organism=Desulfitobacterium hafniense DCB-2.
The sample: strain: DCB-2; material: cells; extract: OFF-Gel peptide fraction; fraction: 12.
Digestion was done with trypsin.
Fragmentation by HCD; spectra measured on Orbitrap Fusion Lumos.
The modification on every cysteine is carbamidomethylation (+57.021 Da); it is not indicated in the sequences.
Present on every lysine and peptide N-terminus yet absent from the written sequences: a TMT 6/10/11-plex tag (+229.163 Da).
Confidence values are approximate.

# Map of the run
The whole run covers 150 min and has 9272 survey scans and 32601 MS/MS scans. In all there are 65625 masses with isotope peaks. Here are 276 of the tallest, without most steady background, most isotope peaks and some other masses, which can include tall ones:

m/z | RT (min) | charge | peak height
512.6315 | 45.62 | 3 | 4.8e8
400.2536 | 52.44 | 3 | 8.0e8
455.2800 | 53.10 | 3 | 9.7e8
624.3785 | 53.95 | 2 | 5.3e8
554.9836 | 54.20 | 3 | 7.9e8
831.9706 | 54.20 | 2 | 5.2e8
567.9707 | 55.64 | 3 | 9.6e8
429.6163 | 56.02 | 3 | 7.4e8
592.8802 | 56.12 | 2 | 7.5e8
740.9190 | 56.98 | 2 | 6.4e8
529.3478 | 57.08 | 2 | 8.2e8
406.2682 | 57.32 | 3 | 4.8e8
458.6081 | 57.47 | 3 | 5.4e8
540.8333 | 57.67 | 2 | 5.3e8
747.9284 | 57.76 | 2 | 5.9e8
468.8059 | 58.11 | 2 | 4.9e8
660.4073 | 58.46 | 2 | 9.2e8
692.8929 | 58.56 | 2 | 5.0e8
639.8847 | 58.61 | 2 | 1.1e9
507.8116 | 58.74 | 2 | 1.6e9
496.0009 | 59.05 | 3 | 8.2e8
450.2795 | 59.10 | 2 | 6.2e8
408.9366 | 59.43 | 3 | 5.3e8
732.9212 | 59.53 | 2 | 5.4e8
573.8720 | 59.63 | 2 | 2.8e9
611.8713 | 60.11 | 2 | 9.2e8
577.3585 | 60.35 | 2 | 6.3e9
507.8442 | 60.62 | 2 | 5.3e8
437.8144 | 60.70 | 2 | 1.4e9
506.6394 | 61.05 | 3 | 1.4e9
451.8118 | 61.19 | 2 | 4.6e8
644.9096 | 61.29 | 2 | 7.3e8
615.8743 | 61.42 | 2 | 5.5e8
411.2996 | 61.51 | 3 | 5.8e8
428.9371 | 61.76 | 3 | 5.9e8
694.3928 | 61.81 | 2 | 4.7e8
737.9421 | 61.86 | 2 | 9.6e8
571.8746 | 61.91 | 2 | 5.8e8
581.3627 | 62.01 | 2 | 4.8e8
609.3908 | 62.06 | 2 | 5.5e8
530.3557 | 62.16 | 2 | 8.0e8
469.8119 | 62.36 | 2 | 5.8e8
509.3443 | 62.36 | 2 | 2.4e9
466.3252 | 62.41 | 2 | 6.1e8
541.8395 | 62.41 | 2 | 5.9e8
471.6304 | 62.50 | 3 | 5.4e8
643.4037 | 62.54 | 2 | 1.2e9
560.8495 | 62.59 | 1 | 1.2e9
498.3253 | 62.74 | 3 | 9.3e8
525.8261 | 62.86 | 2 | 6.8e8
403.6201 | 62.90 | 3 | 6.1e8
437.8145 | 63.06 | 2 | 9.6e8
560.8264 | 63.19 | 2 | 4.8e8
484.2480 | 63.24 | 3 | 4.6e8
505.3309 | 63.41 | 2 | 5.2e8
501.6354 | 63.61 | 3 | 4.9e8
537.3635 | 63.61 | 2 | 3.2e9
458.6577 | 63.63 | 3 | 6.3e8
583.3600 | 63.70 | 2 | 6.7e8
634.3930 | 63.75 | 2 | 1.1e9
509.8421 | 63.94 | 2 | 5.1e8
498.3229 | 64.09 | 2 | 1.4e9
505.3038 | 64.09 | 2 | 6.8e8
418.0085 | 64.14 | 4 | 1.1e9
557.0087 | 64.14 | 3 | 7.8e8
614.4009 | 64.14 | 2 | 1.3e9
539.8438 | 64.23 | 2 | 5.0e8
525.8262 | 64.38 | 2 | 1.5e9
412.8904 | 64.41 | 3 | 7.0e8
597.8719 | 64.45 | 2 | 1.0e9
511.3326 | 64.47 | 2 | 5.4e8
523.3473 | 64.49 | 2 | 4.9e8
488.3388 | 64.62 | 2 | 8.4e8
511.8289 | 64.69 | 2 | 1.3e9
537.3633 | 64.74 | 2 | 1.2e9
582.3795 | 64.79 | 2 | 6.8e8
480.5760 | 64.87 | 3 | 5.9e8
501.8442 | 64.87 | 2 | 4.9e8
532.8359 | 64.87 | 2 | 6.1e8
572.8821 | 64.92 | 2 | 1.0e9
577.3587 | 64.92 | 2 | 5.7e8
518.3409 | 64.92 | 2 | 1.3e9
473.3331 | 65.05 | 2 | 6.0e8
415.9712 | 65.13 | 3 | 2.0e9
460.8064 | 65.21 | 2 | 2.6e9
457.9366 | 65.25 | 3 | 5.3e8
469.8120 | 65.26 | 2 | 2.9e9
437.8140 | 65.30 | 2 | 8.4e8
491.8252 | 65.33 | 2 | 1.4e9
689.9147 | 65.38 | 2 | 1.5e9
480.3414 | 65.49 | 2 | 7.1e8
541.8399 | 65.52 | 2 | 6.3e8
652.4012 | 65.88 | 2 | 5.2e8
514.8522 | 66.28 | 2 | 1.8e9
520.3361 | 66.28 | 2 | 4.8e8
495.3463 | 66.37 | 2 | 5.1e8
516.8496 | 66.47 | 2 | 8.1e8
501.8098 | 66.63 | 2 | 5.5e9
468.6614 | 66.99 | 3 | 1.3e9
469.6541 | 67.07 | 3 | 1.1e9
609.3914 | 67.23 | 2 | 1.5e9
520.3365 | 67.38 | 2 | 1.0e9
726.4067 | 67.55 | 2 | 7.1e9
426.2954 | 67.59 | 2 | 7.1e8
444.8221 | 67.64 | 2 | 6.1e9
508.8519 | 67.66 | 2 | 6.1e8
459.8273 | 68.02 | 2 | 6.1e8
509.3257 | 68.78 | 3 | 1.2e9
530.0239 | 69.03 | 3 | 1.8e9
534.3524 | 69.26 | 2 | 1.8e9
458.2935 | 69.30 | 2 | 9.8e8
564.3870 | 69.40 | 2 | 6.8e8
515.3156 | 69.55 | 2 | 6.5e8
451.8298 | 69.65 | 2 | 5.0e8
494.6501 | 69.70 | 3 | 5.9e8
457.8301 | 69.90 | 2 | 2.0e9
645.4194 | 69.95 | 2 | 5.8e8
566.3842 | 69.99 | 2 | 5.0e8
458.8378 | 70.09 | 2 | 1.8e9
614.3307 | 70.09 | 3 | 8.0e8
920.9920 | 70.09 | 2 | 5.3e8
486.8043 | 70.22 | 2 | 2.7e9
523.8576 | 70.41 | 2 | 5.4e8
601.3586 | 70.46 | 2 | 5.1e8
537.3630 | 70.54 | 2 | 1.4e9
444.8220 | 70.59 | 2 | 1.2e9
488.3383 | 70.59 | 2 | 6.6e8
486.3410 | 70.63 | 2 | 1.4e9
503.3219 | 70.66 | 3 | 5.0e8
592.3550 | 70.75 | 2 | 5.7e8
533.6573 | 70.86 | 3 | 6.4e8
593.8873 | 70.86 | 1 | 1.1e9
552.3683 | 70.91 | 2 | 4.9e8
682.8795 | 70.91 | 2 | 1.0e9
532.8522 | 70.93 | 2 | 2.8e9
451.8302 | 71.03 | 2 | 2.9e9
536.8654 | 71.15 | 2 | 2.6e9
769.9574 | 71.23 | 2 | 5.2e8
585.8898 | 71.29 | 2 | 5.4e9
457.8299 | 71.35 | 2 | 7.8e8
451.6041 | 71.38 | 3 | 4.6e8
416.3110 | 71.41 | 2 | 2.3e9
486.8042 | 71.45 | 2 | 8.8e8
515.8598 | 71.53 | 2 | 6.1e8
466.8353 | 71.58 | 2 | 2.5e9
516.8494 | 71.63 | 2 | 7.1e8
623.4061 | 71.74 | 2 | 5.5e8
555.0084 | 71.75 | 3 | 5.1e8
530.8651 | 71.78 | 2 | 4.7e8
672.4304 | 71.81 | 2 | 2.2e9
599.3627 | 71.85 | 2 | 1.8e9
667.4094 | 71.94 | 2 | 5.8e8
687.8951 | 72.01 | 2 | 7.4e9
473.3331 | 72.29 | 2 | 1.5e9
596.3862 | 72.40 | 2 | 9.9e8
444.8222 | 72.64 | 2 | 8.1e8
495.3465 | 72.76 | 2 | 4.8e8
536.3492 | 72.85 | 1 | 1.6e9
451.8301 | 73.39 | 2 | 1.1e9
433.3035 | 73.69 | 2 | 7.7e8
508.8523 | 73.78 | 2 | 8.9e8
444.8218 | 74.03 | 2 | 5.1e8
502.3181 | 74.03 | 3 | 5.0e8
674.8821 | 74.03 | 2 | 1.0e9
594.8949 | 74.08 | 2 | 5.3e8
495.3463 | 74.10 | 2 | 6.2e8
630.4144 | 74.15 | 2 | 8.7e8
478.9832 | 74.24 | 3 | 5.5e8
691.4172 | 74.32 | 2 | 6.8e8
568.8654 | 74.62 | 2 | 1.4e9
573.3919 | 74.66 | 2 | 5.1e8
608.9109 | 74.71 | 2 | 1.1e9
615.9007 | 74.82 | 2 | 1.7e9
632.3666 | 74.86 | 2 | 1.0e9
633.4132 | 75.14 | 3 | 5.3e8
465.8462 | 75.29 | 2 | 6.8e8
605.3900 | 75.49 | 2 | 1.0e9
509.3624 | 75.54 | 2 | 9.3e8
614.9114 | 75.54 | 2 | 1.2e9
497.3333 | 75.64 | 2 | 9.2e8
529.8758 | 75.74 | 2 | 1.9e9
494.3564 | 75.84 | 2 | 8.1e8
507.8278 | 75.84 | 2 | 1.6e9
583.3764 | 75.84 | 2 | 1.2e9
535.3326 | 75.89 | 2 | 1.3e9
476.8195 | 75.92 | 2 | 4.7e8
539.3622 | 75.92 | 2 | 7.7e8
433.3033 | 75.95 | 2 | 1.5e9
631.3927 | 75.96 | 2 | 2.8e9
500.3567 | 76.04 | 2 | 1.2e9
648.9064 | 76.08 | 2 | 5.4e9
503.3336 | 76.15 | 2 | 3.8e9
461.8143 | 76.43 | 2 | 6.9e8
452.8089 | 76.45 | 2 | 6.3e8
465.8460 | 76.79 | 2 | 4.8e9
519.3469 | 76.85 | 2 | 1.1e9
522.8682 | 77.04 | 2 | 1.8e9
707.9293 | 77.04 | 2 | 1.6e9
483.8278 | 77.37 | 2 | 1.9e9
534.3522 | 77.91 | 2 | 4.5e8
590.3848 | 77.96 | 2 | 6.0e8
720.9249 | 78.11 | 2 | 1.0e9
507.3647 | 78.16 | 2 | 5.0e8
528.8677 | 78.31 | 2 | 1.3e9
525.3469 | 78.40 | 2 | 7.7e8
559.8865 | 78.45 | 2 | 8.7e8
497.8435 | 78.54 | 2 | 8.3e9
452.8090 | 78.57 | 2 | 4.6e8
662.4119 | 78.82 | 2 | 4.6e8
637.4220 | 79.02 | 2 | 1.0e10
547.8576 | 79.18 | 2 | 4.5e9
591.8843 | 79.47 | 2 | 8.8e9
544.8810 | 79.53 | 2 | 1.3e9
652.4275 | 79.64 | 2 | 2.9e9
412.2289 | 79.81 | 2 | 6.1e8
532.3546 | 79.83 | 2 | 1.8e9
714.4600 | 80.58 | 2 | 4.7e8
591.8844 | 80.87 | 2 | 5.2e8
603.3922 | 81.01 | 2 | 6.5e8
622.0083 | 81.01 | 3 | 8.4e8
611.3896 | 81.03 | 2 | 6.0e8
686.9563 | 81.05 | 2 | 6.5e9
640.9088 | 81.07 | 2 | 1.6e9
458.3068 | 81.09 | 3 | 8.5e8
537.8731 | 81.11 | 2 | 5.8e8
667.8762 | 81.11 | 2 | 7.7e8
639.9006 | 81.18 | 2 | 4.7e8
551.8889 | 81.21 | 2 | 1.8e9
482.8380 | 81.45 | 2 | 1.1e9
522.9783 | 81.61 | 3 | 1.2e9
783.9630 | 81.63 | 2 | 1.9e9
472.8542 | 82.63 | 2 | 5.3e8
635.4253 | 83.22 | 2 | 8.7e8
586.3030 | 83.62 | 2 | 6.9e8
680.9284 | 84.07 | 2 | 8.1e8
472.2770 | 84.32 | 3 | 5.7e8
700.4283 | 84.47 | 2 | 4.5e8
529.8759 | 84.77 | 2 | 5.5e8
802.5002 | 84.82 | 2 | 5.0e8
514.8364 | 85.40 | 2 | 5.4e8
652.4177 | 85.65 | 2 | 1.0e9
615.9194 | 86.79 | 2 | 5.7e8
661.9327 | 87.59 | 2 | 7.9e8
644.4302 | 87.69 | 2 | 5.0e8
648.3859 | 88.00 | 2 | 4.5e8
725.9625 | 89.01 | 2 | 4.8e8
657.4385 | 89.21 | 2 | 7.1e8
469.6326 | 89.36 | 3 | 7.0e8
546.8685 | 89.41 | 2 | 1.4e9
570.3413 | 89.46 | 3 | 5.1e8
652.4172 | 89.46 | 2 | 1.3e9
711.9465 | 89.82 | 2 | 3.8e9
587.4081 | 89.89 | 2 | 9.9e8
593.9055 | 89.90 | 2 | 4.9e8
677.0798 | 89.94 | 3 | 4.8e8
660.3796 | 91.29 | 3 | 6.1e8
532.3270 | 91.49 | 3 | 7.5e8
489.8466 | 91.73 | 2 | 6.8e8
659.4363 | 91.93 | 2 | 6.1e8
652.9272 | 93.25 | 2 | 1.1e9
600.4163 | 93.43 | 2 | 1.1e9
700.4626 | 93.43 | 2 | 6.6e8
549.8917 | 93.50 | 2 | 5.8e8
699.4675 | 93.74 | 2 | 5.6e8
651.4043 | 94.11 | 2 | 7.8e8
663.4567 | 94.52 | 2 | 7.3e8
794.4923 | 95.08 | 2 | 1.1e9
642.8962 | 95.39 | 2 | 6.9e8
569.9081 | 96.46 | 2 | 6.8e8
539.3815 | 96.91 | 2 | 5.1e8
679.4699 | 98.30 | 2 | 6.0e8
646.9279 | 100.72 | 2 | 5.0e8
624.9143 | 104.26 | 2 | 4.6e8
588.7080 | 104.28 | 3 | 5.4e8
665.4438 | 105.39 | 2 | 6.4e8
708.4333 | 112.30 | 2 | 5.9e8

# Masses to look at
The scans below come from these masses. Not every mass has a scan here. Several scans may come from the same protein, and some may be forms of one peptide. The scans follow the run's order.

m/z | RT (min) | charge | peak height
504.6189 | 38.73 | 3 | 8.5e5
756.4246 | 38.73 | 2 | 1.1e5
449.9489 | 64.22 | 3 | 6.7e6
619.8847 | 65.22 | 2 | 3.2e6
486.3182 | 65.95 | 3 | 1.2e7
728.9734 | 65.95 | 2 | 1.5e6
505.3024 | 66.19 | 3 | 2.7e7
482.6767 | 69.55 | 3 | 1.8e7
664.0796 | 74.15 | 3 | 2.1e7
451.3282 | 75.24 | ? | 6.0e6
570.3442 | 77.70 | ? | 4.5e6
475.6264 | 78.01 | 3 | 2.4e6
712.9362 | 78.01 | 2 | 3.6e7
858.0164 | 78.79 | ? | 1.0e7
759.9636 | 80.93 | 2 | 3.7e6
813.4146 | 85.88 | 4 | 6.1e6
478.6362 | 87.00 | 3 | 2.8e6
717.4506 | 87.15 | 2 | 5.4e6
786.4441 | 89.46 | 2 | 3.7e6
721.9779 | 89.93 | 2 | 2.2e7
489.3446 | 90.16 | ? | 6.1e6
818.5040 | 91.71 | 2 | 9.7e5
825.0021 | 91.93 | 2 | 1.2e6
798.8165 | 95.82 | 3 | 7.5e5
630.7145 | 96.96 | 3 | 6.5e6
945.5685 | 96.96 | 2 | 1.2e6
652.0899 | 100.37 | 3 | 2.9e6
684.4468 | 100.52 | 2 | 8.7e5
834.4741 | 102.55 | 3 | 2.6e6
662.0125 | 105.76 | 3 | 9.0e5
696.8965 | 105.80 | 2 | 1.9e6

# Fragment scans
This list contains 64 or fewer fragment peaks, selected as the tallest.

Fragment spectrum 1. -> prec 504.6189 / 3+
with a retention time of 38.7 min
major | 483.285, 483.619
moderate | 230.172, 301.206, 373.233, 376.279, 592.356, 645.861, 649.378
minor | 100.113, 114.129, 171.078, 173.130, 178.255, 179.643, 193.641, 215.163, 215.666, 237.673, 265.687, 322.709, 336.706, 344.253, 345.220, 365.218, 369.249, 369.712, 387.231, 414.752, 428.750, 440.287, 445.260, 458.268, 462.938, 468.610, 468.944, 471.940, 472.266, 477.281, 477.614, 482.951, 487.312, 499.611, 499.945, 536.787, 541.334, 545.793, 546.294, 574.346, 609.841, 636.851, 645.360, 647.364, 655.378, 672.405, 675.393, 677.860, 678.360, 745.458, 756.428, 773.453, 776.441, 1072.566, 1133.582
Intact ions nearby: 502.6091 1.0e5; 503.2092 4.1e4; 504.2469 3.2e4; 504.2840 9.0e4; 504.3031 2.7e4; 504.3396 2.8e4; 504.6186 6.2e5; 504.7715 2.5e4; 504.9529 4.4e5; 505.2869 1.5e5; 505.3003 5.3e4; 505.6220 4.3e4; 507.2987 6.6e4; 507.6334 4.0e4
Proposed sequence: RATNTM(+15.99)SEK
Conf.: 99%
What each peak is: 376.28 (y1 +K), 592.36 (y3 +SE), 193.64 (b1^2+ +R), 672.41 (b4 +ATN), 336.71 (b4^2+), 773.45 (b5 +T), 387.23 (b5^2+), 487.31 (y2-H2O), 574.35 (y3-H2O), 675.39 (y4-CH4SO), 776.44 (y5-CH4SO), 440.29 (b2-NH3), 541.33 (b3-NH3), 655.38 (b4-NH3), 756.43 (b5-NH3), 1072.57 (b8-CH4SO), 745.46 (a5), 483.29 (prec-CH4SO^3+), 230.17 (cleaved tag), 483.62 (prec-CH4SO^3+ isotope)

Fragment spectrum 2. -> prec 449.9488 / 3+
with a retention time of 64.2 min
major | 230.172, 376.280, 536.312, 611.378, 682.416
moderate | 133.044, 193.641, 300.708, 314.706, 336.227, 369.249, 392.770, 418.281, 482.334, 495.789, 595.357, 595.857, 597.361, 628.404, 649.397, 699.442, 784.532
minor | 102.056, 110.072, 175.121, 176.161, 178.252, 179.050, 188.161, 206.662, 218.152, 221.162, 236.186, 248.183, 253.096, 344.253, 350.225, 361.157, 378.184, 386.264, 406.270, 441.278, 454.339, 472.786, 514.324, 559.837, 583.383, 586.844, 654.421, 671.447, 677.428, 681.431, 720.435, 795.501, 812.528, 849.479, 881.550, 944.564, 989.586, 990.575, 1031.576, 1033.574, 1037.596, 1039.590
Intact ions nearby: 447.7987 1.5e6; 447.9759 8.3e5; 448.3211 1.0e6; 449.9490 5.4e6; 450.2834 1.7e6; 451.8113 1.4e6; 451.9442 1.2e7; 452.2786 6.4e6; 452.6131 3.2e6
Proposed sequence: RIEALCK
Conf.: 99%
What each peak is: 376.28 (y1 +K), 536.31 (y2 +C), 649.40 (y3 +L), 720.44 (y4 +A), 849.48 (y5 +E), 193.64 (b1^2+ +R), 628.40 (b3 +IE), 314.71 (b3^2+), 699.44 (b4 +A), 350.23 (b4^2+), 812.53 (b5 +L), 482.33 (b2-NH3), 611.38 (b3-NH3), 681.43 (b4-H2O), 682.42 (b4-NH3), 795.50 (b5-NH3), 671.45 (a4), 784.53 (a5), 102.06 (imm E), 133.04 (imm C(cam)), 230.17 (cleaved tag)

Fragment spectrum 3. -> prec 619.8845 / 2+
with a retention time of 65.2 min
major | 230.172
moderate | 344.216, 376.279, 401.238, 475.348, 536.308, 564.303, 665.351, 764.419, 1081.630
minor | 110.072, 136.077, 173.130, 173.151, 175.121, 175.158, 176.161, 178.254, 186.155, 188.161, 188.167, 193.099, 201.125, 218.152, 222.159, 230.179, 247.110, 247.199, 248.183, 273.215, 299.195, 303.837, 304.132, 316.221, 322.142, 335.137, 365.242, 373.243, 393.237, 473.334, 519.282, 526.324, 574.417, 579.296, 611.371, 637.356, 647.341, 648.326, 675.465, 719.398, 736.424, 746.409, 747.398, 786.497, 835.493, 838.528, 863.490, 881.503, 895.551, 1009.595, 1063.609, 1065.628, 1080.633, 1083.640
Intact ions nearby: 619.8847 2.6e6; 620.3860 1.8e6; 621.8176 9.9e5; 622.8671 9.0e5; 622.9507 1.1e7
Proposed sequence: NGYTVVK
Conf.: 99%
What each peak is: 376.28 (y1 +K), 475.35 (y2 +V), 574.42 (y3 +V), 675.47 (y4 +T), 838.53 (y5 +Y), 895.55 (y6 +G), 344.22 (b1 +N), 401.24 (b2 +G), 564.30 (b3 +Y), 665.35 (b4 +T), 764.42 (b5 +V), 863.49 (b6 +V), 647.34 (b4-H2O), 648.33 (b4-NH3), 746.41 (b5-H2O), 747.40 (b5-NH3), 316.22 (a1), 373.24 (a2), 536.31 (a3), 637.36 (a4), 736.42 (a5), 835.49 (a6), 611.37 (prec-NH3^2+), 173.13 (internal TV-CO), 201.13 (internal TV), 304.13 (internal GYT-H2O), 322.14 (internal GYT), 136.08 (imm Y), 230.17 (cleaved tag)

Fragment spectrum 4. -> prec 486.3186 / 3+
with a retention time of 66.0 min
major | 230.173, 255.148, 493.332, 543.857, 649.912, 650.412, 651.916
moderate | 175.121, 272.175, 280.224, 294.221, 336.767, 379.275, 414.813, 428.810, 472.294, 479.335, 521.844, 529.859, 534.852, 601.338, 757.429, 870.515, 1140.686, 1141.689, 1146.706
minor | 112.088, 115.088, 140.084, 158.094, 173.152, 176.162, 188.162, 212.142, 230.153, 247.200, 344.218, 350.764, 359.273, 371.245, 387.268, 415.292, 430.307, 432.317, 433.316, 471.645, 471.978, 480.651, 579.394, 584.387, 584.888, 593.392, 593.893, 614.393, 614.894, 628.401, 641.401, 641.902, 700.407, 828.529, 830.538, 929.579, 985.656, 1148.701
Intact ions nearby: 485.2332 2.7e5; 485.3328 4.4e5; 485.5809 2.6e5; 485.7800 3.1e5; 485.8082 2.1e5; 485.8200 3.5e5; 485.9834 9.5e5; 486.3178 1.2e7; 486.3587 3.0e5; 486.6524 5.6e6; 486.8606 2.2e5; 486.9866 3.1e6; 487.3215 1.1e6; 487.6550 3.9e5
Proposed sequence: KLGVETVPR
Conf.: 99%
What each peak is: 175.12 (y1 +R), 272.18 (y2 +P), 371.25 (y3 +V), 472.29 (y4 +T), 601.34 (y5 +E), 700.41 (y6 +V), 757.43 (y7 +G), 870.52 (y8 +L), 294.22 (b1^2+ +K), 350.76 (b2^2+ +L), 379.28 (b3^2+ +G), 428.81 (b4^2+ +V), 985.66 (b5 +E), 493.33 (b5^2+), 543.86 (b6^2+ +T), 593.39 (b7^2+ +V), 158.09 (y1-NH3), 255.15 (y2-NH3), 534.85 (b6-H2O^2+), 584.39 (b7-H2O^2+), 112.09 (imm R-NH3), 230.17 (cleaved tag), 584.89 (b7-H2O^2+ isotope), 593.89 (b7^2+ isotope)

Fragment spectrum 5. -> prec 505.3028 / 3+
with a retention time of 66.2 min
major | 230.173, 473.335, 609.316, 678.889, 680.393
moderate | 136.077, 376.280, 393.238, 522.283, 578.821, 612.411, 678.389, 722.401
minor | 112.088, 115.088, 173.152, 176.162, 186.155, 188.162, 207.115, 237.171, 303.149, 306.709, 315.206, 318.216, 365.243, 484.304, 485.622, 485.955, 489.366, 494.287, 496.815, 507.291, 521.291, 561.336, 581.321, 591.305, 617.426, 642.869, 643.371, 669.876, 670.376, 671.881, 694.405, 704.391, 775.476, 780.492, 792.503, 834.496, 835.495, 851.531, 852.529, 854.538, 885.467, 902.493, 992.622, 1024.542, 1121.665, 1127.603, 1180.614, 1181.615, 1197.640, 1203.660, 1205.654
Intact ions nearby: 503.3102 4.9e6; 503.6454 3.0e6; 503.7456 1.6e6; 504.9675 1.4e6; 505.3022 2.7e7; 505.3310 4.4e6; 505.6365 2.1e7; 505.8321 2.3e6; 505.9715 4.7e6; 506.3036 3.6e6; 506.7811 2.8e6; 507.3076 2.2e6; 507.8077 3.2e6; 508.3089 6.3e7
Proposed sequence: YESIYRPK
Conf.: 99%
What each peak is: 376.28 (y1 +K), 473.34 (y2 +P), 237.17 (y2^2+), 792.50 (y4 +YR), 992.62 (y6 +SI), 496.82 (y6^2+), 1121.67 (y7 +E), 561.34 (y7^2+), 393.24 (b1 +Y), 522.28 (b2 +E), 609.32 (b3 +S), 722.40 (b4 +I), 885.47 (b5 +Y), 521.29 (b6^2+ +R), 612.41 (y3-NH3), 306.71 (y3-NH3^2+), 775.48 (y4-NH3), 591.31 (b3-H2O), 704.39 (b4-H2O), 1024.54 (b6-NH3), 365.24 (a1), 494.29 (a2), 581.32 (a3), 694.41 (a4), 112.09 (imm R-NH3), 136.08 (imm Y), 230.17 (cleaved tag)

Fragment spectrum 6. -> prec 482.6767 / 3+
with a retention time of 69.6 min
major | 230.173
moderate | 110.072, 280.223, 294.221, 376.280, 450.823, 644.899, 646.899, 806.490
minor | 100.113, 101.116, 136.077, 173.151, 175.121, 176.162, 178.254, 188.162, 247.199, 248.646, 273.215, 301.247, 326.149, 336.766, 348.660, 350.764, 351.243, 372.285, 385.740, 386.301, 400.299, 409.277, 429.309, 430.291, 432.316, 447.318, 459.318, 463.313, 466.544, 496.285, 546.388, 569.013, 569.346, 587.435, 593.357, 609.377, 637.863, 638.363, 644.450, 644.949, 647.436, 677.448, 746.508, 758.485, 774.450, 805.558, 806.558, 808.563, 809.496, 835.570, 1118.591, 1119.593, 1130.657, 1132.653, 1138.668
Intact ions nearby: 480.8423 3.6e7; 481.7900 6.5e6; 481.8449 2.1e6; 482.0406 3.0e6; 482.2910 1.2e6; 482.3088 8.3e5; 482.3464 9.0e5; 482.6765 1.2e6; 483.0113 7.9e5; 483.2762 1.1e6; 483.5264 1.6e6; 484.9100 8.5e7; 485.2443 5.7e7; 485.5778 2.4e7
Proposed sequence: KLVTVAK
Conf.: 99%
What each peak is: 376.28 (y1 +K), 447.32 (y2 +A), 546.39 (y3 +V), 647.44 (y4 +T), 746.51 (y5 +V), 587.44 (b1 +K), 294.22 (b1^2+), 350.76 (b2^2+ +L), 400.30 (b3^2+ +V), 450.82 (b4^2+ +T), 429.31 (y2-H2O), 230.17 (cleaved tag)

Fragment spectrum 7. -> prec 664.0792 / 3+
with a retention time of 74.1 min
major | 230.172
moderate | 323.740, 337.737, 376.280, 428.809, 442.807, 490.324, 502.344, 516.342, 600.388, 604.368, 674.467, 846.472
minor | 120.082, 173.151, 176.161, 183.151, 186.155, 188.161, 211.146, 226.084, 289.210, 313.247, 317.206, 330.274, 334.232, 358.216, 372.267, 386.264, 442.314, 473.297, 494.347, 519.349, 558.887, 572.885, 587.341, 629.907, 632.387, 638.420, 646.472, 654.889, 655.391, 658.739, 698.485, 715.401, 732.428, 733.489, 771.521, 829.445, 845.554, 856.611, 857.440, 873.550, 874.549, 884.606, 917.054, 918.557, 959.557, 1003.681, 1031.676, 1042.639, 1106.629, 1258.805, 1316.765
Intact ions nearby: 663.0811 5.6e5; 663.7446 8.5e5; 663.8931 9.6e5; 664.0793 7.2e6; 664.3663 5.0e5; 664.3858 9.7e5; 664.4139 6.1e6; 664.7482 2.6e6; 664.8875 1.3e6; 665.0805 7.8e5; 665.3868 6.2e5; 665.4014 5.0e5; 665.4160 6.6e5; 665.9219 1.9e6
Proposed sequence: SKPIFLNQNNK
Conf.: 99%
What each peak is: 376.28 (y1 +K), 490.32 (y2 +N), 604.37 (y3 +N), 732.43 (y4 +Q), 846.47 (y5 +N), 959.56 (y6 +L), 1106.63 (y7 +F), 1316.77 (y9 +PI), 317.21 (b1 +S), 674.47 (b2 +K), 337.74 (b2^2+), 771.52 (b3 +P), 386.26 (b3^2+), 884.61 (b4 +I), 442.81 (b4^2+), 1031.68 (b5 +F), 516.34 (b5^2+), 572.89 (b6^2+ +L), 1258.81 (b7 +N), 629.91 (b7^2+), 473.30 (y2-NH3), 587.34 (y3-NH3), 715.40 (y4-NH3), 829.45 (y5-NH3), 289.21 (a1), 646.47 (a2), 856.61 (a4), 1003.68 (a5), 183.15 (internal PI-CO), 211.15 (internal PI), 358.22 (internal PIF), 120.08 (imm F), 230.17 (cleaved tag)

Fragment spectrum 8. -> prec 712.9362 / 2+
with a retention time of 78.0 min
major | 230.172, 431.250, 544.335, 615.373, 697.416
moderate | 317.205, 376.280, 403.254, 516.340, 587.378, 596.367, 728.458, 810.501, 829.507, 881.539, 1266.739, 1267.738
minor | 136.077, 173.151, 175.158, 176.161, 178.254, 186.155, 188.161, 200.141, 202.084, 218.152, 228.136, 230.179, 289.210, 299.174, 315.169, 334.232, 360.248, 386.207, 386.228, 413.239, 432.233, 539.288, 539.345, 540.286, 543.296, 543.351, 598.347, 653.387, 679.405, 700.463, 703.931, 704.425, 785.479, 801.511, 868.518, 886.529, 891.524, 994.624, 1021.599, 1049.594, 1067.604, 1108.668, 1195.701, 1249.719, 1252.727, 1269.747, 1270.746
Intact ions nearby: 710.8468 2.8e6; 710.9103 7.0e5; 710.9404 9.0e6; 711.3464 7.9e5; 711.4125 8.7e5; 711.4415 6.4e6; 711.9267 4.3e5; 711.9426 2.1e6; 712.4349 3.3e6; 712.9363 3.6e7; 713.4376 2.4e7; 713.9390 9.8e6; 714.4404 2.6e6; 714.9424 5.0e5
Proposed sequence: SNLAITGYK
Conf.: 99%
What each peak is: 376.28 (y1 +K), 539.35 (y2 +Y), 596.37 (y3 +G), 697.42 (y4 +T), 810.50 (y5 +I), 881.54 (y6 +A), 994.62 (y7 +L), 1108.67 (y8 +N), 317.21 (b1 +S), 431.25 (b2 +N), 544.34 (b3 +L), 615.37 (b4 +A), 728.46 (b5 +I), 829.51 (b6 +T), 886.53 (b7 +G), 1049.59 (b8 +Y), 679.41 (y4-H2O), 413.24 (b2-H2O), 598.35 (b4-NH3), 868.52 (b7-H2O), 289.21 (a1), 403.25 (a2), 516.34 (a3), 587.38 (a4), 700.46 (a5), 801.51 (a6), 1021.60 (a8), 703.93 (prec-H2O^2+), 704.43 (prec-NH3^2+), 200.14 (internal NL-CO), 228.14 (internal NL), 299.17 (internal NLA), 136.08 (imm Y), 230.17 (cleaved tag)

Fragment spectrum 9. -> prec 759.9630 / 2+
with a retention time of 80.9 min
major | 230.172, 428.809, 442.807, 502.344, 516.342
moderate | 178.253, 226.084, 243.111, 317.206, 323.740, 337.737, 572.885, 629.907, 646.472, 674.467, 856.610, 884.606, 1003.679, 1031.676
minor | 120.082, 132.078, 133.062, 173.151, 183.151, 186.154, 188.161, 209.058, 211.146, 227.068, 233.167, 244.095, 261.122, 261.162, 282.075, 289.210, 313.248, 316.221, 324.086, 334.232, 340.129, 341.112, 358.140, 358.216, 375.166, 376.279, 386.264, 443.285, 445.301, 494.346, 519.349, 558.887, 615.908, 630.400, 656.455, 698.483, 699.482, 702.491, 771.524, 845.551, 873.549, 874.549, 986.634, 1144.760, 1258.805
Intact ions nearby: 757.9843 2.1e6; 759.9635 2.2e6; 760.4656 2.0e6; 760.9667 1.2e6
Against scan 7, this peptide measures about 471.30 Da lighter. Recurring here: that scan's b3, b4, b4^2+, b5, b5^2+, b6^2+, b7 and b7^2+. Shifted by that mass: that scan's y3 to 133.06 (y1 here), y4 to 261.12 (y2 here), y5 to 375.17 (y3 here).
Proposed sequence: SKPIFLNQN
Conf.: 99%
What each peak is: 133.06 (y1 +N), 261.12 (y2 +Q), 375.17 (y3 +N), 317.21 (b1 +S), 674.47 (b2 +K), 771.52 (b3 +P), 884.61 (b4 +I), 442.81 (b4^2+), 1031.68 (b5 +F), 516.34 (b5^2+), 1144.76 (b6 +L), 572.89 (b6^2+), 1258.81 (b7 +N), 629.91 (b7^2+), 243.11 (y2-H2O), 244.10 (y2-NH3), 358.14 (y3-NH3), 656.46 (b2-H2O), 289.21 (a1), 646.47 (a2), 856.61 (a4), 1003.68 (a5), 358.22 (internal PIF), 120.08 (imm F), 230.17 (cleaved tag)

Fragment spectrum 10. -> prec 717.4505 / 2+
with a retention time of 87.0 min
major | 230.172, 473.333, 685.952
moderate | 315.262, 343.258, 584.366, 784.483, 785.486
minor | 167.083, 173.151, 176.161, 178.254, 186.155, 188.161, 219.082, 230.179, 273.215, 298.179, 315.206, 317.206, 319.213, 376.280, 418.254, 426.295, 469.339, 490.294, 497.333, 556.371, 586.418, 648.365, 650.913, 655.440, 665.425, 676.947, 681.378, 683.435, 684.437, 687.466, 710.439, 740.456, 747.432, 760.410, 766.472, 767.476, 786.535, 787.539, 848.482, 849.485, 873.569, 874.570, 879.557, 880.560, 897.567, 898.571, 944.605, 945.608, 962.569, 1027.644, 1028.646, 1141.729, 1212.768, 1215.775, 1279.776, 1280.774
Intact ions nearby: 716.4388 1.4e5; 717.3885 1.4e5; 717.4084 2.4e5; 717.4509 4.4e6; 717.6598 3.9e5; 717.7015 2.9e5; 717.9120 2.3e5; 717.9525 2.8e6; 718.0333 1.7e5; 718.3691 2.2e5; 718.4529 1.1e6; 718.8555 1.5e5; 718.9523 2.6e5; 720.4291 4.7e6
Proposed sequence: LM(+15.99)ASVTLPK
Conf.: 99%
What each peak is: 376.28 (y1 +K), 473.33 (y2 +P), 586.42 (y3 +L), 687.47 (y4 +T), 786.54 (y5 +V), 873.57 (y6 +S), 944.61 (y7 +A), 343.26 (b1 +L), 490.29 (b2 +M(+15.99)), 648.37 (b4 +AS), 747.43 (b5 +V), 848.48 (b6 +T), 1027.64 (y8-CH4SO), 426.30 (b2-CH4SO), 497.33 (b3-CH4SO), 584.37 (b4-CH4SO), 683.44 (b5-CH4SO), 784.48 (b6-CH4SO), 897.57 (b7-CH4SO), 315.26 (a1), 230.17 (cleaved tag)

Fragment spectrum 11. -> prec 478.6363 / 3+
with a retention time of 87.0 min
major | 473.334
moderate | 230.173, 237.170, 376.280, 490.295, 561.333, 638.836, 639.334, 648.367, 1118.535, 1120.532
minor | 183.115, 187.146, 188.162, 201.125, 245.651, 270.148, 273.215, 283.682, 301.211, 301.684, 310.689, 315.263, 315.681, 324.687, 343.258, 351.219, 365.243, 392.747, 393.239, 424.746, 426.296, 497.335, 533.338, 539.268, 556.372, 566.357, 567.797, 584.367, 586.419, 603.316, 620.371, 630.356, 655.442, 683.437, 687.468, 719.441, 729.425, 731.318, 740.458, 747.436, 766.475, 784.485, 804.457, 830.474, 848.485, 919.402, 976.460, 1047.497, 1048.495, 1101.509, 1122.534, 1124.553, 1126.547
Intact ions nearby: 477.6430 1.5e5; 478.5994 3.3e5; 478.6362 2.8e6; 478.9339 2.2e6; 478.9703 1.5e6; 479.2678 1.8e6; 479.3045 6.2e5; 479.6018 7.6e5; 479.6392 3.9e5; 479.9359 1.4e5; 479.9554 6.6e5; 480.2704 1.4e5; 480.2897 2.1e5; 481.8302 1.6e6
The same neutral mass as scan 10, in a different charge state and at about the same time. Recurring here: scan 10's b2, b4, b5, b6, y1, y2, y3 and y4.
Proposed sequence: LM(+15.99)ASVTLPK
Conf.: 99%
What each peak is: 376.28 (y1 +K), 473.33 (y2 +P), 237.17 (y2^2+), 586.42 (y3 +L), 687.47 (y4 +T), 343.26 (b1 +L), 490.30 (b2 +M(+15.99)), 561.33 (b3 +A), 648.37 (b4 +S), 747.44 (b5 +V), 848.49 (b6 +T), 426.30 (b2-CH4SO), 497.34 (b3-CH4SO), 584.37 (b4-CH4SO), 630.36 (b4-H2O), 683.44 (b5-CH4SO), 729.43 (b5-H2O), 784.49 (b6-CH4SO), 830.47 (b6-H2O), 315.26 (a1), 533.34 (a3), 620.37 (a4), 719.44 (a5), 183.12 (internal VT-H2O), 201.13 (internal VT), 230.17 (cleaved tag)

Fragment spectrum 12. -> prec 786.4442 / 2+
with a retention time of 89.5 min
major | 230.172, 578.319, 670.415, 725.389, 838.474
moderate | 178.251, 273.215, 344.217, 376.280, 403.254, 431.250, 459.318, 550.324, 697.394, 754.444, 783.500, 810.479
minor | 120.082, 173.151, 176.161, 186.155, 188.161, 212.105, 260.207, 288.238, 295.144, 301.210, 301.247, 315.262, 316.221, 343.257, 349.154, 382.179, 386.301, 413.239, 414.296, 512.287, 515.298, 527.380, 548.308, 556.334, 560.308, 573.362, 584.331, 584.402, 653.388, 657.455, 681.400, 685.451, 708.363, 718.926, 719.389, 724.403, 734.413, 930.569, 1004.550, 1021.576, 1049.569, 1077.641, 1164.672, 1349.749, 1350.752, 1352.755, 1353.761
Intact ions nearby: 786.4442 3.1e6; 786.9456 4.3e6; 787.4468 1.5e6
Proposed sequence: NSFFLPNM(+15.99)K
Conf.: 99%
What each peak is: 376.28 (y1 +K), 734.41 (y4 +PNM(+15.99)), 344.22 (b1 +N), 431.25 (b2 +S), 578.32 (b3 +F), 725.39 (b4 +F), 838.47 (b5 +L), 1049.57 (b7 +PN), 459.32 (y2-CH4SO), 573.36 (y3-CH4SO), 670.42 (y4-CH4SO), 783.50 (y5-CH4SO), 930.57 (y6-CH4SO), 1077.64 (y7-CH4SO), 1164.67 (y8-CH4SO), 413.24 (b2-H2O), 560.31 (b3-H2O), 708.36 (b4-NH3), 316.22 (a1), 403.25 (a2), 550.32 (a3), 697.39 (a4), 810.48 (a5), 1021.58 (a7), 754.44 (prec-CH4SO^2+), 212.11 (internal PN), 295.14 (internal FF), 382.18 (internal SFF), 120.08 (imm F), 230.17 (cleaved tag)

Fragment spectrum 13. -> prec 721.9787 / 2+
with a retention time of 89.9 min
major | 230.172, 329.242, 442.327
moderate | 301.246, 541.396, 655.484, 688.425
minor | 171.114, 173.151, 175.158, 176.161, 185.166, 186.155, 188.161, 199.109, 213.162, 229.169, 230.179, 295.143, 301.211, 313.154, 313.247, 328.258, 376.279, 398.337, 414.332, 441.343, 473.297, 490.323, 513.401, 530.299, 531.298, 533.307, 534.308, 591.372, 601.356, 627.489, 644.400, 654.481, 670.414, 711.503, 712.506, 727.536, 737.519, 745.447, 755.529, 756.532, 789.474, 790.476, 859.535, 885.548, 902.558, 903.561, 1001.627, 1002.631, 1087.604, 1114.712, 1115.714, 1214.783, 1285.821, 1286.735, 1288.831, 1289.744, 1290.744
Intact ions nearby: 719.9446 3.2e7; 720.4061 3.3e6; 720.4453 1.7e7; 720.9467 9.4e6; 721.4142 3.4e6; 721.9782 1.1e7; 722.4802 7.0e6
Proposed sequence: VLVLTPTNK
Conf.: 99%
What each peak is: 376.28 (y1 +K), 490.32 (y2 +N), 591.37 (y3 +T), 688.43 (y4 +P), 789.47 (y5 +T), 902.56 (y6 +L), 1001.63 (y7 +V), 1114.71 (y8 +L), 329.24 (b1 +V), 442.33 (b2 +L), 541.40 (b3 +V), 654.48 (b4 +L), 755.53 (b5 +T), 473.30 (y2-NH3), 670.41 (y4-H2O), 737.52 (b5-H2O), 301.25 (a1), 414.33 (a2), 513.40 (a3), 727.54 (a5), 171.11 (internal TP-CO), 185.17 (internal LV-CO), 199.11 (internal TP), 213.16 (internal LV), 295.14 (internal PTN-H2O), 313.15 (internal PTN), 230.17 (cleaved tag)

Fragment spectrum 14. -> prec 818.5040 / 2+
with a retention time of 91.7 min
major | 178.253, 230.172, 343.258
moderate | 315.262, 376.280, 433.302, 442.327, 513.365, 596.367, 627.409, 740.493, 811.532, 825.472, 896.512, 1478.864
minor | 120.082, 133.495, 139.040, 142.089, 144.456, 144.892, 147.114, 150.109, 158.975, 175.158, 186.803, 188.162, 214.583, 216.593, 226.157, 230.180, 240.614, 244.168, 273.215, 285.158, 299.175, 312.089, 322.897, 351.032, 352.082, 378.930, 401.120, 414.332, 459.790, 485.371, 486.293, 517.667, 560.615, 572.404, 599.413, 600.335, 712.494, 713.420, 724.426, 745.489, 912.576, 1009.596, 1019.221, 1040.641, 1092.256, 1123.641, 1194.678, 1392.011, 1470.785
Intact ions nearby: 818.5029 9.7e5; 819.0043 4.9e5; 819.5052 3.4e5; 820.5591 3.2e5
Proposed sequence: LVANLATQYGK
Conf.: 99%
What each peak is: 376.28 (y1 +K), 433.30 (y2 +G), 596.37 (y3 +Y), 724.43 (y4 +Q), 825.47 (y5 +T), 896.51 (y6 +A), 1009.60 (y7 +L), 1123.64 (y8 +N), 1194.68 (y9 +A), 343.26 (b1 +L), 442.33 (b2 +V), 513.37 (b3 +A), 627.41 (b4 +N), 740.49 (b5 +L), 811.53 (b6 +A), 912.58 (b7 +T), 1040.64 (b8 +Q), 315.26 (a1), 414.33 (a2), 485.37 (a3), 599.41 (a4), 712.49 (a5), 285.16 (internal VAN), 299.18 (internal ANL), 230.17 (cleaved tag)

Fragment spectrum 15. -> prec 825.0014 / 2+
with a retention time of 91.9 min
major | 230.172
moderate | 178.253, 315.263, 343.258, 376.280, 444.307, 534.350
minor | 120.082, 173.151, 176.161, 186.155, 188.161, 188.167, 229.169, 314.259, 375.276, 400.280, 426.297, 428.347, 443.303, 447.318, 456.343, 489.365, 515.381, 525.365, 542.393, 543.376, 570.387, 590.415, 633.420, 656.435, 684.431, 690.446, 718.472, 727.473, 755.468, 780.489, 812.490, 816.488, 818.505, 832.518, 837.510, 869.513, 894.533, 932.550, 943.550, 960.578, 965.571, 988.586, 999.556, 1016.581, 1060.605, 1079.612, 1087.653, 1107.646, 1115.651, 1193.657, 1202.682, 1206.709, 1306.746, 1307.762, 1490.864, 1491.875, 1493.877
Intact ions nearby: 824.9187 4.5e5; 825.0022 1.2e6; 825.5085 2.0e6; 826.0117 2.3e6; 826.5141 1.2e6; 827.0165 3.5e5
Proposed sequence: LLNNAGGFVSAK
Conf.: 99%
What each peak is: 376.28 (y1 +K), 447.32 (y2 +A), 534.35 (y3 +S), 633.42 (y4 +V), 780.49 (y5 +F), 837.51 (y6 +G), 894.53 (y7 +G), 965.57 (y8 +A), 1079.61 (y9 +N), 1193.66 (y10 +N), 1306.75 (y11 +L), 343.26 (b1 +L), 456.34 (b2 +L), 570.39 (b3 +N), 684.43 (b4 +N), 755.47 (b5 +A), 812.49 (b6 +G), 869.51 (b7 +G), 1016.58 (b8 +F), 1115.65 (b9 +V), 1202.68 (b10 +S), 999.56 (b8-NH3), 315.26 (a1), 428.35 (a2), 542.39 (a3), 656.44 (a4), 727.47 (a5), 988.59 (a8), 1087.65 (a9), 816.49 (prec-NH3^2+), 120.08 (imm F), 230.17 (cleaved tag)

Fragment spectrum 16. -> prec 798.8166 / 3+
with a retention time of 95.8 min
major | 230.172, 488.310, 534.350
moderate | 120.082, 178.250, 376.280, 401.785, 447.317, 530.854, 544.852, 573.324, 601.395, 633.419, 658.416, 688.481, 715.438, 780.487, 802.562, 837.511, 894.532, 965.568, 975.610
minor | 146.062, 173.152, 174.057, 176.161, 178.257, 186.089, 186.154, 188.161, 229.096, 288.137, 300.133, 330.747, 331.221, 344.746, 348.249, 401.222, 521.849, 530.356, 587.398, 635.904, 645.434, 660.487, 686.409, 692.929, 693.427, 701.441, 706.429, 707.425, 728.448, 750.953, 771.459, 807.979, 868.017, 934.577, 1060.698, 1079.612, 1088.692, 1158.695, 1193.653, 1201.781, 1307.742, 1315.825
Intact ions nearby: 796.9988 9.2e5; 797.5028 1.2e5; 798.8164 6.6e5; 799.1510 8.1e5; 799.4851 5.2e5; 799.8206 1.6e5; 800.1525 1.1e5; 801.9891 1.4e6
Against scan 15, this peptide measures about 745.44 Da heavier. The peaks in common include that scan's y3, y4, y5, y6, y7, y8, y9 and y10. Shifted by that mass: scan 15's b1 to 1088.69 (b5 here), b2 to 1201.78 (b6 here), b3 to 1315.83 (b7 here).
Proposed sequence: TKPW(+3.99)LLNNAGGFVSAK
Conf.: 90%
What each peak is: 376.28 (y1 +K), 447.32 (y2 +A), 534.35 (y3 +S), 633.42 (y4 +V), 780.49 (y5 +F), 837.51 (y6 +G), 894.53 (y7 +G), 965.57 (y8 +A), 1079.61 (y9 +N), 1193.65 (y10 +N), 331.22 (b1 +T), 688.48 (b2 +K), 344.75 (b2^2+), 975.61 (b4 +PW(+3.99)), 488.31 (b4^2+), 1088.69 (b5 +L), 544.85 (b5^2+), 1201.78 (b6 +L), 601.40 (b6^2+), 1315.83 (b7 +N), 658.42 (b7^2+), 715.44 (b8^2+ +N), 750.95 (b9^2+ +A), 807.98 (b11^2+ +GG), 706.43 (b8-H2O^2+), 660.49 (a2), 1060.70 (a5), 186.09 (internal NA), 229.10 (internal NN), 288.14 (internal PW(+3.99)), 300.13 (internal NNA), 401.22 (internal PW(+3.99)L), 120.08 (imm F), 230.17 (cleaved tag)

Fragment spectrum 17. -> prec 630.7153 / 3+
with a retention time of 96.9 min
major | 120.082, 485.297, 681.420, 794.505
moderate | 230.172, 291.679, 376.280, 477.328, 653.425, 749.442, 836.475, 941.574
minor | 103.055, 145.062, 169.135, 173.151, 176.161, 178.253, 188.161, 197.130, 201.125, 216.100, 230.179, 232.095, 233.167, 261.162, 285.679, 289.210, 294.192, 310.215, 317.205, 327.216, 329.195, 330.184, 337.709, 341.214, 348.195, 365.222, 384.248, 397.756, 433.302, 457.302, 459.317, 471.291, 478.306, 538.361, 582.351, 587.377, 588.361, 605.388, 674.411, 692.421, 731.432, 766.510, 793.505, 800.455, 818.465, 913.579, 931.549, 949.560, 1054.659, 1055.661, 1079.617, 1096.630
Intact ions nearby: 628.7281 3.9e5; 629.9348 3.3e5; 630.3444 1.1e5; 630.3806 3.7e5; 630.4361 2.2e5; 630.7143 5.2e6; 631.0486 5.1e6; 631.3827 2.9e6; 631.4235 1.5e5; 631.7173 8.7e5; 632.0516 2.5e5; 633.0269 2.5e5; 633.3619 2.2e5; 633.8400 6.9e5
Proposed sequence: SPAPVLFISGSQTK
Conf.: 99%
What each peak is: 376.28 (y1 +K), 477.33 (y2 +T), 605.39 (y3 +Q), 692.42 (y4 +S), 749.44 (y5 +G), 836.48 (y6 +S), 949.56 (y7 +I), 1096.63 (y8 +F), 317.21 (b1 +S), 485.30 (b3 +PA), 582.35 (b4 +P), 681.42 (b5 +V), 794.51 (b6 +L), 941.57 (b7 +F), 1054.66 (b8 +I), 459.32 (y2-H2O), 587.38 (y3-H2O), 588.36 (y3-NH3), 294.19 (y3-H2O^2+), 674.41 (y4-H2O), 337.71 (y4-H2O^2+), 731.43 (y5-H2O), 818.47 (y6-H2O), 931.55 (y7-H2O), 289.21 (a1), 457.30 (a3), 653.43 (a5), 766.51 (a6), 913.58 (a7), 145.06 (internal SG), 169.14 (internal PV-CO), 197.13 (internal PV), 201.13 (internal IS), 216.10 (internal SQ), 232.10 (internal SGS), 233.17 (internal LF-CO), 261.16 (internal LF), 310.22 (internal PVL), 330.18 (internal FIS-H2O), 348.20 (internal FIS), 365.22 (internal PAPV), 478.31 (internal PAPVL), 120.08 (imm F), 230.17 (cleaved tag), 1055.66 (b8 isotope)

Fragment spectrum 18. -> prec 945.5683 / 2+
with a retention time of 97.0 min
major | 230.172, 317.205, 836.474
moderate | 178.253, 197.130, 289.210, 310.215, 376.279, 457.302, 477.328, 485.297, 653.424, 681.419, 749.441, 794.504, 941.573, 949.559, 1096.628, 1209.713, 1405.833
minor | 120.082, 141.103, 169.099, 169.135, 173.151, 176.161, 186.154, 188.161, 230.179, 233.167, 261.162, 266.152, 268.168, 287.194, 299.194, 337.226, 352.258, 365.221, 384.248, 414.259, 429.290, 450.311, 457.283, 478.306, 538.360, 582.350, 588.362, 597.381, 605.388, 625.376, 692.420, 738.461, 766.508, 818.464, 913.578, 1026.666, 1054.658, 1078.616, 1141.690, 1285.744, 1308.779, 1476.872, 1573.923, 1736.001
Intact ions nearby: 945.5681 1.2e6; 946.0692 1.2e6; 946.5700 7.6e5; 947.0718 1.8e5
The same neutral mass as scan 17, in a different charge state and at about the same time. Recurring here: that scan's y1, y2, y3, y4, y5, y6, y7 and y8.
Proposed sequence: SPAPVLFISGSQTK
Conf.: 99%
What each peak is: 376.28 (y1 +K), 477.33 (y2 +T), 605.39 (y3 +Q), 692.42 (y4 +S), 749.44 (y5 +G), 836.47 (y6 +S), 949.56 (y7 +I), 1096.63 (y8 +F), 1209.71 (y9 +L), 1308.78 (y10 +V), 1405.83 (y11 +P), 1476.87 (y12 +A), 1573.92 (y13 +P), 317.21 (b1 +S), 414.26 (b2 +P), 485.30 (b3 +A), 582.35 (b4 +P), 681.42 (b5 +V), 794.50 (b6 +L), 941.57 (b7 +F), 1054.66 (b8 +I), 1141.69 (b9 +S), 1285.74 (b11 +GS), 588.36 (y3-NH3), 818.46 (y6-H2O), 1078.62 (y8-H2O), 289.21 (a1), 457.30 (a3), 653.42 (a5), 766.51 (a6), 913.58 (a7), 1026.67 (a8), 141.10 (internal PA-CO), 169.10 (internal PA), 169.14 (internal PV-CO), 197.13 (internal PV), 233.17 (internal LF-CO), 261.16 (internal LF), 266.15 (internal PAP), 268.17 (internal APV), 310.22 (internal PVL), 365.22 (internal PAPV), 457.28 (internal PVLF), 478.31 (internal PAPVL), 625.38 (internal PAPVLF), 120.08 (imm F), 230.17 (cleaved tag)

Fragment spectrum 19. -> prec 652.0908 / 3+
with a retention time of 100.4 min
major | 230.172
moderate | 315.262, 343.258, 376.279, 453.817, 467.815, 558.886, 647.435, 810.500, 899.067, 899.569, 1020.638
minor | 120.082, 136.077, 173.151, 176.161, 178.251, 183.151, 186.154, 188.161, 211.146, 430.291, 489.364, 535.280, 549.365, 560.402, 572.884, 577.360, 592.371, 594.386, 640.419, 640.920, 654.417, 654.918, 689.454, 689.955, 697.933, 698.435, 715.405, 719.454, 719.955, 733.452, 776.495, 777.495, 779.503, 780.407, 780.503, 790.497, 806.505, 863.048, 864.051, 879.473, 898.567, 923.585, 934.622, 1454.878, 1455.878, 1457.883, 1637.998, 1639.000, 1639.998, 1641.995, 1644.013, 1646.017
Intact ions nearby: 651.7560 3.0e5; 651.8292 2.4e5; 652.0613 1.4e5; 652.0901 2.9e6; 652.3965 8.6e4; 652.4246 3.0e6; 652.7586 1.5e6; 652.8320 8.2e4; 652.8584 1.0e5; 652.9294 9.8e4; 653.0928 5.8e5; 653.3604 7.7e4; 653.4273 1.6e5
Proposed sequence: ISFKPIYSAIK
Conf.: 99%
What each peak is: 376.28 (y1 +K), 489.36 (y2 +I), 560.40 (y3 +A), 647.44 (y4 +S), 810.50 (y5 +Y), 923.59 (y6 +I), 1020.64 (y7 +P), 689.45 (y8^2+ +K), 806.51 (y10^2+ +SF), 343.26 (b1 +I), 430.29 (b2 +S), 577.36 (b3 +F), 934.62 (b4 +K), 467.82 (b4^2+), 572.88 (b6^2+ +PI), 654.42 (b7^2+ +Y), 697.93 (b8^2+ +S), 733.45 (b9^2+ +A), 315.26 (a1), 549.37 (a3), 183.15 (internal PI-CO), 211.15 (internal PI), 592.37 (internal SFK), 120.08 (imm F), 136.08 (imm Y), 230.17 (cleaved tag), 654.92 (b7^2+ isotope), 689.96 (y8^2+ isotope), 698.44 (b8^2+ isotope)

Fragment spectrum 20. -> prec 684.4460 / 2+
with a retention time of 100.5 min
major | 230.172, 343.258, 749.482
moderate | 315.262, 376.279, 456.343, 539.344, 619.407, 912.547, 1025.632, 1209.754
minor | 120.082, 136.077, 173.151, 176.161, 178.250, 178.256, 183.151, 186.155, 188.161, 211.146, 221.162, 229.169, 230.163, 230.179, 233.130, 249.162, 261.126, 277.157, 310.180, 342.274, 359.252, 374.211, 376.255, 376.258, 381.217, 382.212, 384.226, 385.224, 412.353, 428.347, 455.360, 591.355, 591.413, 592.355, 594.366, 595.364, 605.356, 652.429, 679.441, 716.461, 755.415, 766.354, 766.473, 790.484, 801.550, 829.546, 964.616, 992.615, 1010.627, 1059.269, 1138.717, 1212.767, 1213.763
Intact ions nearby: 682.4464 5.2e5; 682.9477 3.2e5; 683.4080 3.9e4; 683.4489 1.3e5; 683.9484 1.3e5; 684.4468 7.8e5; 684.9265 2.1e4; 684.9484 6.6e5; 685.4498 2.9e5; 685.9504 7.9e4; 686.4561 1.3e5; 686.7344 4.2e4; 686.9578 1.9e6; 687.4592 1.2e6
Proposed sequence: IIYPLYK
Conf.: 99%
What each peak is: 376.28 (y1 +K), 539.34 (y2 +Y), 652.43 (y3 +L), 749.48 (y4 +P), 912.55 (y5 +Y), 1025.63 (y6 +I), 343.26 (b1 +I), 456.34 (b2 +I), 619.41 (b3 +Y), 716.46 (b4 +P), 829.55 (b5 +L), 992.62 (b6 +Y), 359.25 (y1-NH3), 315.26 (a1), 428.35 (a2), 591.41 (a3), 801.55 (a5), 964.62 (a6), 183.15 (internal PL-CO), 211.15 (internal PL), 233.13 (internal YP-CO), 249.16 (internal IY-CO), 261.13 (internal YP), 277.16 (internal IY), 374.21 (internal IYP), 136.08 (imm Y), 230.17 (cleaved tag)

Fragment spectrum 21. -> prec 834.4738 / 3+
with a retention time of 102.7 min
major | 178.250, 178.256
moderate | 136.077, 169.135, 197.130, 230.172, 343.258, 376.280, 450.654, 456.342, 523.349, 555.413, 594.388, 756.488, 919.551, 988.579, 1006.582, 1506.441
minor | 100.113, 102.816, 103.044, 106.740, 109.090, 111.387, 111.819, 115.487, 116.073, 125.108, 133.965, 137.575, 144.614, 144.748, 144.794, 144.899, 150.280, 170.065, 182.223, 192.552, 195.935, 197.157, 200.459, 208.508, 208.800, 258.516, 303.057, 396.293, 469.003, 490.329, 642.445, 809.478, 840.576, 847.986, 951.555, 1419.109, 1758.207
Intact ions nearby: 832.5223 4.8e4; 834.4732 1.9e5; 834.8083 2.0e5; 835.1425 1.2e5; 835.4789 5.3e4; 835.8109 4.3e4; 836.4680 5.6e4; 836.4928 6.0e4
Proposed sequence: LIVSNYSYGGAPVAANTAFK
Conf.: 99%
What each peak is: 376.28 (y1 +K), 523.35 (y2 +F), 594.39 (y3 +A), 809.48 (y5 +NT), 951.56 (y7 +AA), 343.26 (b1 +L), 456.34 (b2 +I), 555.41 (b3 +V), 642.45 (b4 +S), 756.49 (b5 +N), 919.55 (b6 +Y), 1006.58 (b7 +S), 988.58 (b7-H2O), 136.08 (imm Y), 230.17 (cleaved tag)

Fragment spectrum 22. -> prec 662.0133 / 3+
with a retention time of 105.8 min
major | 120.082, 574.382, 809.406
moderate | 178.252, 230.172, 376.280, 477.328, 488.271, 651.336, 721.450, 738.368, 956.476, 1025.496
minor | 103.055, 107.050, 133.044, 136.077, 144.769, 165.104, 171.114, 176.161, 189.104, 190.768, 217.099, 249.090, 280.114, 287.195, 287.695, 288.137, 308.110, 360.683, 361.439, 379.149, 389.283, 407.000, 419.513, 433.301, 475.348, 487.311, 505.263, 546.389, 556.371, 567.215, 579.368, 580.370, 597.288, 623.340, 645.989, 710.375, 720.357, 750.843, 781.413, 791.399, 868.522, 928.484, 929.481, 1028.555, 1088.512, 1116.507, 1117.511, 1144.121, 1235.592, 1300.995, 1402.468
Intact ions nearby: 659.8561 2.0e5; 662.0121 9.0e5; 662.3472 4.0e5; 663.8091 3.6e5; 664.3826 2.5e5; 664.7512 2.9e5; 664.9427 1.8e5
Proposed sequence: GSNYSAFCFFPTK
Conf.: 99%
What each peak is: 376.28 (y1 +K), 477.33 (y2 +T), 574.38 (y3 +P), 287.70 (y3^2+), 721.45 (y4 +F), 868.52 (y5 +F), 1028.56 (y6 +C), 287.20 (b1 +G), 488.27 (b3 +SN), 651.34 (b4 +Y), 738.37 (b5 +S), 809.41 (b6 +A), 956.48 (b7 +F), 1116.51 (b8 +C), 556.37 (y3-H2O), 720.36 (b5-H2O), 791.40 (b6-H2O), 623.34 (a4), 710.38 (a5), 781.41 (a6), 928.48 (a7), 1088.51 (a8), 280.11 (internal FC-CO), 308.11 (internal FC), 379.15 (internal AFC), 120.08 (imm F), 133.04 (imm C(cam)), 136.08 (imm Y), 230.17 (cleaved tag), 929.48 (a7 isotope), 1117.51 (b8 isotope)

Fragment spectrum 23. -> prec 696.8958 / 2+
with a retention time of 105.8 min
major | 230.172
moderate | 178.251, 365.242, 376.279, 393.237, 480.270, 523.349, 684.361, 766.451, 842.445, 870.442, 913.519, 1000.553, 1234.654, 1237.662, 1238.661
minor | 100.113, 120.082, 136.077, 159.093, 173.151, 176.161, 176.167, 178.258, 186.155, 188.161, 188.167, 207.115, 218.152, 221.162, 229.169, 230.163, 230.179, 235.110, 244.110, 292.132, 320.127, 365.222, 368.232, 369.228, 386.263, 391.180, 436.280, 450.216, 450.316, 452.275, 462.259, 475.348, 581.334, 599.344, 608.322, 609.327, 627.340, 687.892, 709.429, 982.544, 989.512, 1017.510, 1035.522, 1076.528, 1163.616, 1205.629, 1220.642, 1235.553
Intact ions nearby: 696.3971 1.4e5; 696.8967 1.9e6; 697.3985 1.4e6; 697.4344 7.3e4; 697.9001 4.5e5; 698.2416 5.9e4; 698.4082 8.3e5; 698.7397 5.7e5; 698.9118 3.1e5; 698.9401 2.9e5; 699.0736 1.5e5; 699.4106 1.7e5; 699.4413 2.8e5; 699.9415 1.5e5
Proposed sequence: YSFGWFK
Conf.: 99%
What each peak is: 376.28 (y1 +K), 523.35 (y2 +F), 709.43 (y3 +W), 766.45 (y4 +G), 913.52 (y5 +F), 1000.55 (y6 +S), 393.24 (b1 +Y), 480.27 (b2 +S), 627.34 (b3 +F), 684.36 (b4 +G), 870.44 (b5 +W), 1017.51 (b6 +F), 982.54 (y6-H2O), 462.26 (b2-H2O), 609.33 (b3-H2O), 365.24 (a1), 452.28 (a2), 599.34 (a3), 842.45 (a5), 989.51 (a6), 687.89 (prec-H2O^2+), 207.12 (internal SF-CO), 235.11 (internal SF), 244.11 (internal GW), 292.13 (internal SFG), 391.18 (internal FGW), 120.08 (imm F), 136.08 (imm Y), 159.09 (imm W), 230.17 (cleaved tag)

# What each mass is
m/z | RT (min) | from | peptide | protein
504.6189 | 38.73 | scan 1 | RATNTM(+15.99)SEK | S-layer domain protein (B8FU09)
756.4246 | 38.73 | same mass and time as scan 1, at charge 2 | RATNTM(+15.99)SEK | S-layer domain protein (B8FU09)
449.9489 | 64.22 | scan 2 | RIEALCK | Superfamily I DNA/RNA helicase (B8FV53)
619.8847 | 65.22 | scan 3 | NGYTVVK | map
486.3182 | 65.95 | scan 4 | KLGVETVPR | Superfamily I DNA/RNA helicase (B8FV53)
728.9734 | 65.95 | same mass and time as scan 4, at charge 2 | KLGVETVPR | Superfamily I DNA/RNA helicase (B8FV53)
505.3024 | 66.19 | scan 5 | YESIYRPK | Superfamily I DNA/RNA helicase (B8FV53)
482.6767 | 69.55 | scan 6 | KLVTVAK | map
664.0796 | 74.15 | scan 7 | SKPIFLNQNNK | Superfamily I DNA/RNA helicase (B8FV53)
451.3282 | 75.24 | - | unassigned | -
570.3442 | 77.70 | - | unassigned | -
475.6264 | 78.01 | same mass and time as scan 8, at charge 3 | SNLAITGYK | S-layer domain protein (B8FU09)
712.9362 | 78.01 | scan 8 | SNLAITGYK | S-layer domain protein (B8FU09)
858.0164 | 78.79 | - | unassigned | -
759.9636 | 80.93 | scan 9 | SKPIFLNQN | Superfamily I DNA/RNA helicase (B8FV53)
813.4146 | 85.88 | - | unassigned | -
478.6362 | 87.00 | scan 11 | LM(+15.99)ASVTLPK | Superfamily I DNA/RNA helicase (B8FV53)
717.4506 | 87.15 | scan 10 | LM(+15.99)ASVTLPK | Superfamily I DNA/RNA helicase (B8FV53)
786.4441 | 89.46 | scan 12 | NSFFLPNM(+15.99)K | S-layer domain protein (B8FU09)
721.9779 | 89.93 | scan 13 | VLVLTPTNK | Superfamily I DNA/RNA helicase (B8FV53)
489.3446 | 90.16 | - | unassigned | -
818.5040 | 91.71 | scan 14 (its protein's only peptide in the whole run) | LVANLATQYGK | Molybdopterin oxidoreductase (B8G140) (rests on one peptide)
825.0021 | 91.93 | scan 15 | LLNNAGGFVSAK | Superfamily I DNA/RNA helicase (B8FV53)
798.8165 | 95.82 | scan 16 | TKPW(+3.99)LLNNAGGFVSAK | Superfamily I DNA/RNA helicase (B8FV53)
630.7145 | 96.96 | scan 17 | SPAPVLFISGSQTK | S-layer domain protein (B8FU09)
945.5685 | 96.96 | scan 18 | SPAPVLFISGSQTK | S-layer domain protein (B8FU09)
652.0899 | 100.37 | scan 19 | ISFKPIYSAIK | Superfamily I DNA/RNA helicase (B8FV53)
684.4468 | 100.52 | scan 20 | IIYPLYK | Superfamily I DNA/RNA helicase (B8FV53)
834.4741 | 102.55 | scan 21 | LIVSNYSYGGAPVAANTAFK | S-layer domain protein (B8FU09)
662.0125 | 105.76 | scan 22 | GSNYSAFCFFPTK | Superfamily I DNA/RNA helicase (B8FV53)
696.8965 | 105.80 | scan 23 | YSFGWFK | Superfamily I DNA/RNA helicase (B8FV53)

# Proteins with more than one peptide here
- Scans 1, 8, 12, 17, 18 and 21: 5 peptides of S-layer domain protein (Dhaf_0491, B8FU09). These scans cover residues 40-48, 347-355, 410-423, 538-557 and 643-651 of its 857 residues.
- Scans 2, 4, 5, 7, 9, 10, 11, 13, 15, 16, 19, 20, 22 and 23: 13 peptides of Superfamily I DNA/RNA helicase (Dhaf_0634, B8FV53). These scans cover residues 278-290, 373-383, 500-510, 673-681, 783-798, 974-980, 1152-1160, 1258-1264, 1373-1380, 1434-1442 and 1517-1523 of its 1584 residues.
- Scans 3 and 6: 2 peptides of Methionine aminopeptidase (map, B8FQ36). These scans cover residues 164-170 and 200-206 of its 291 residues.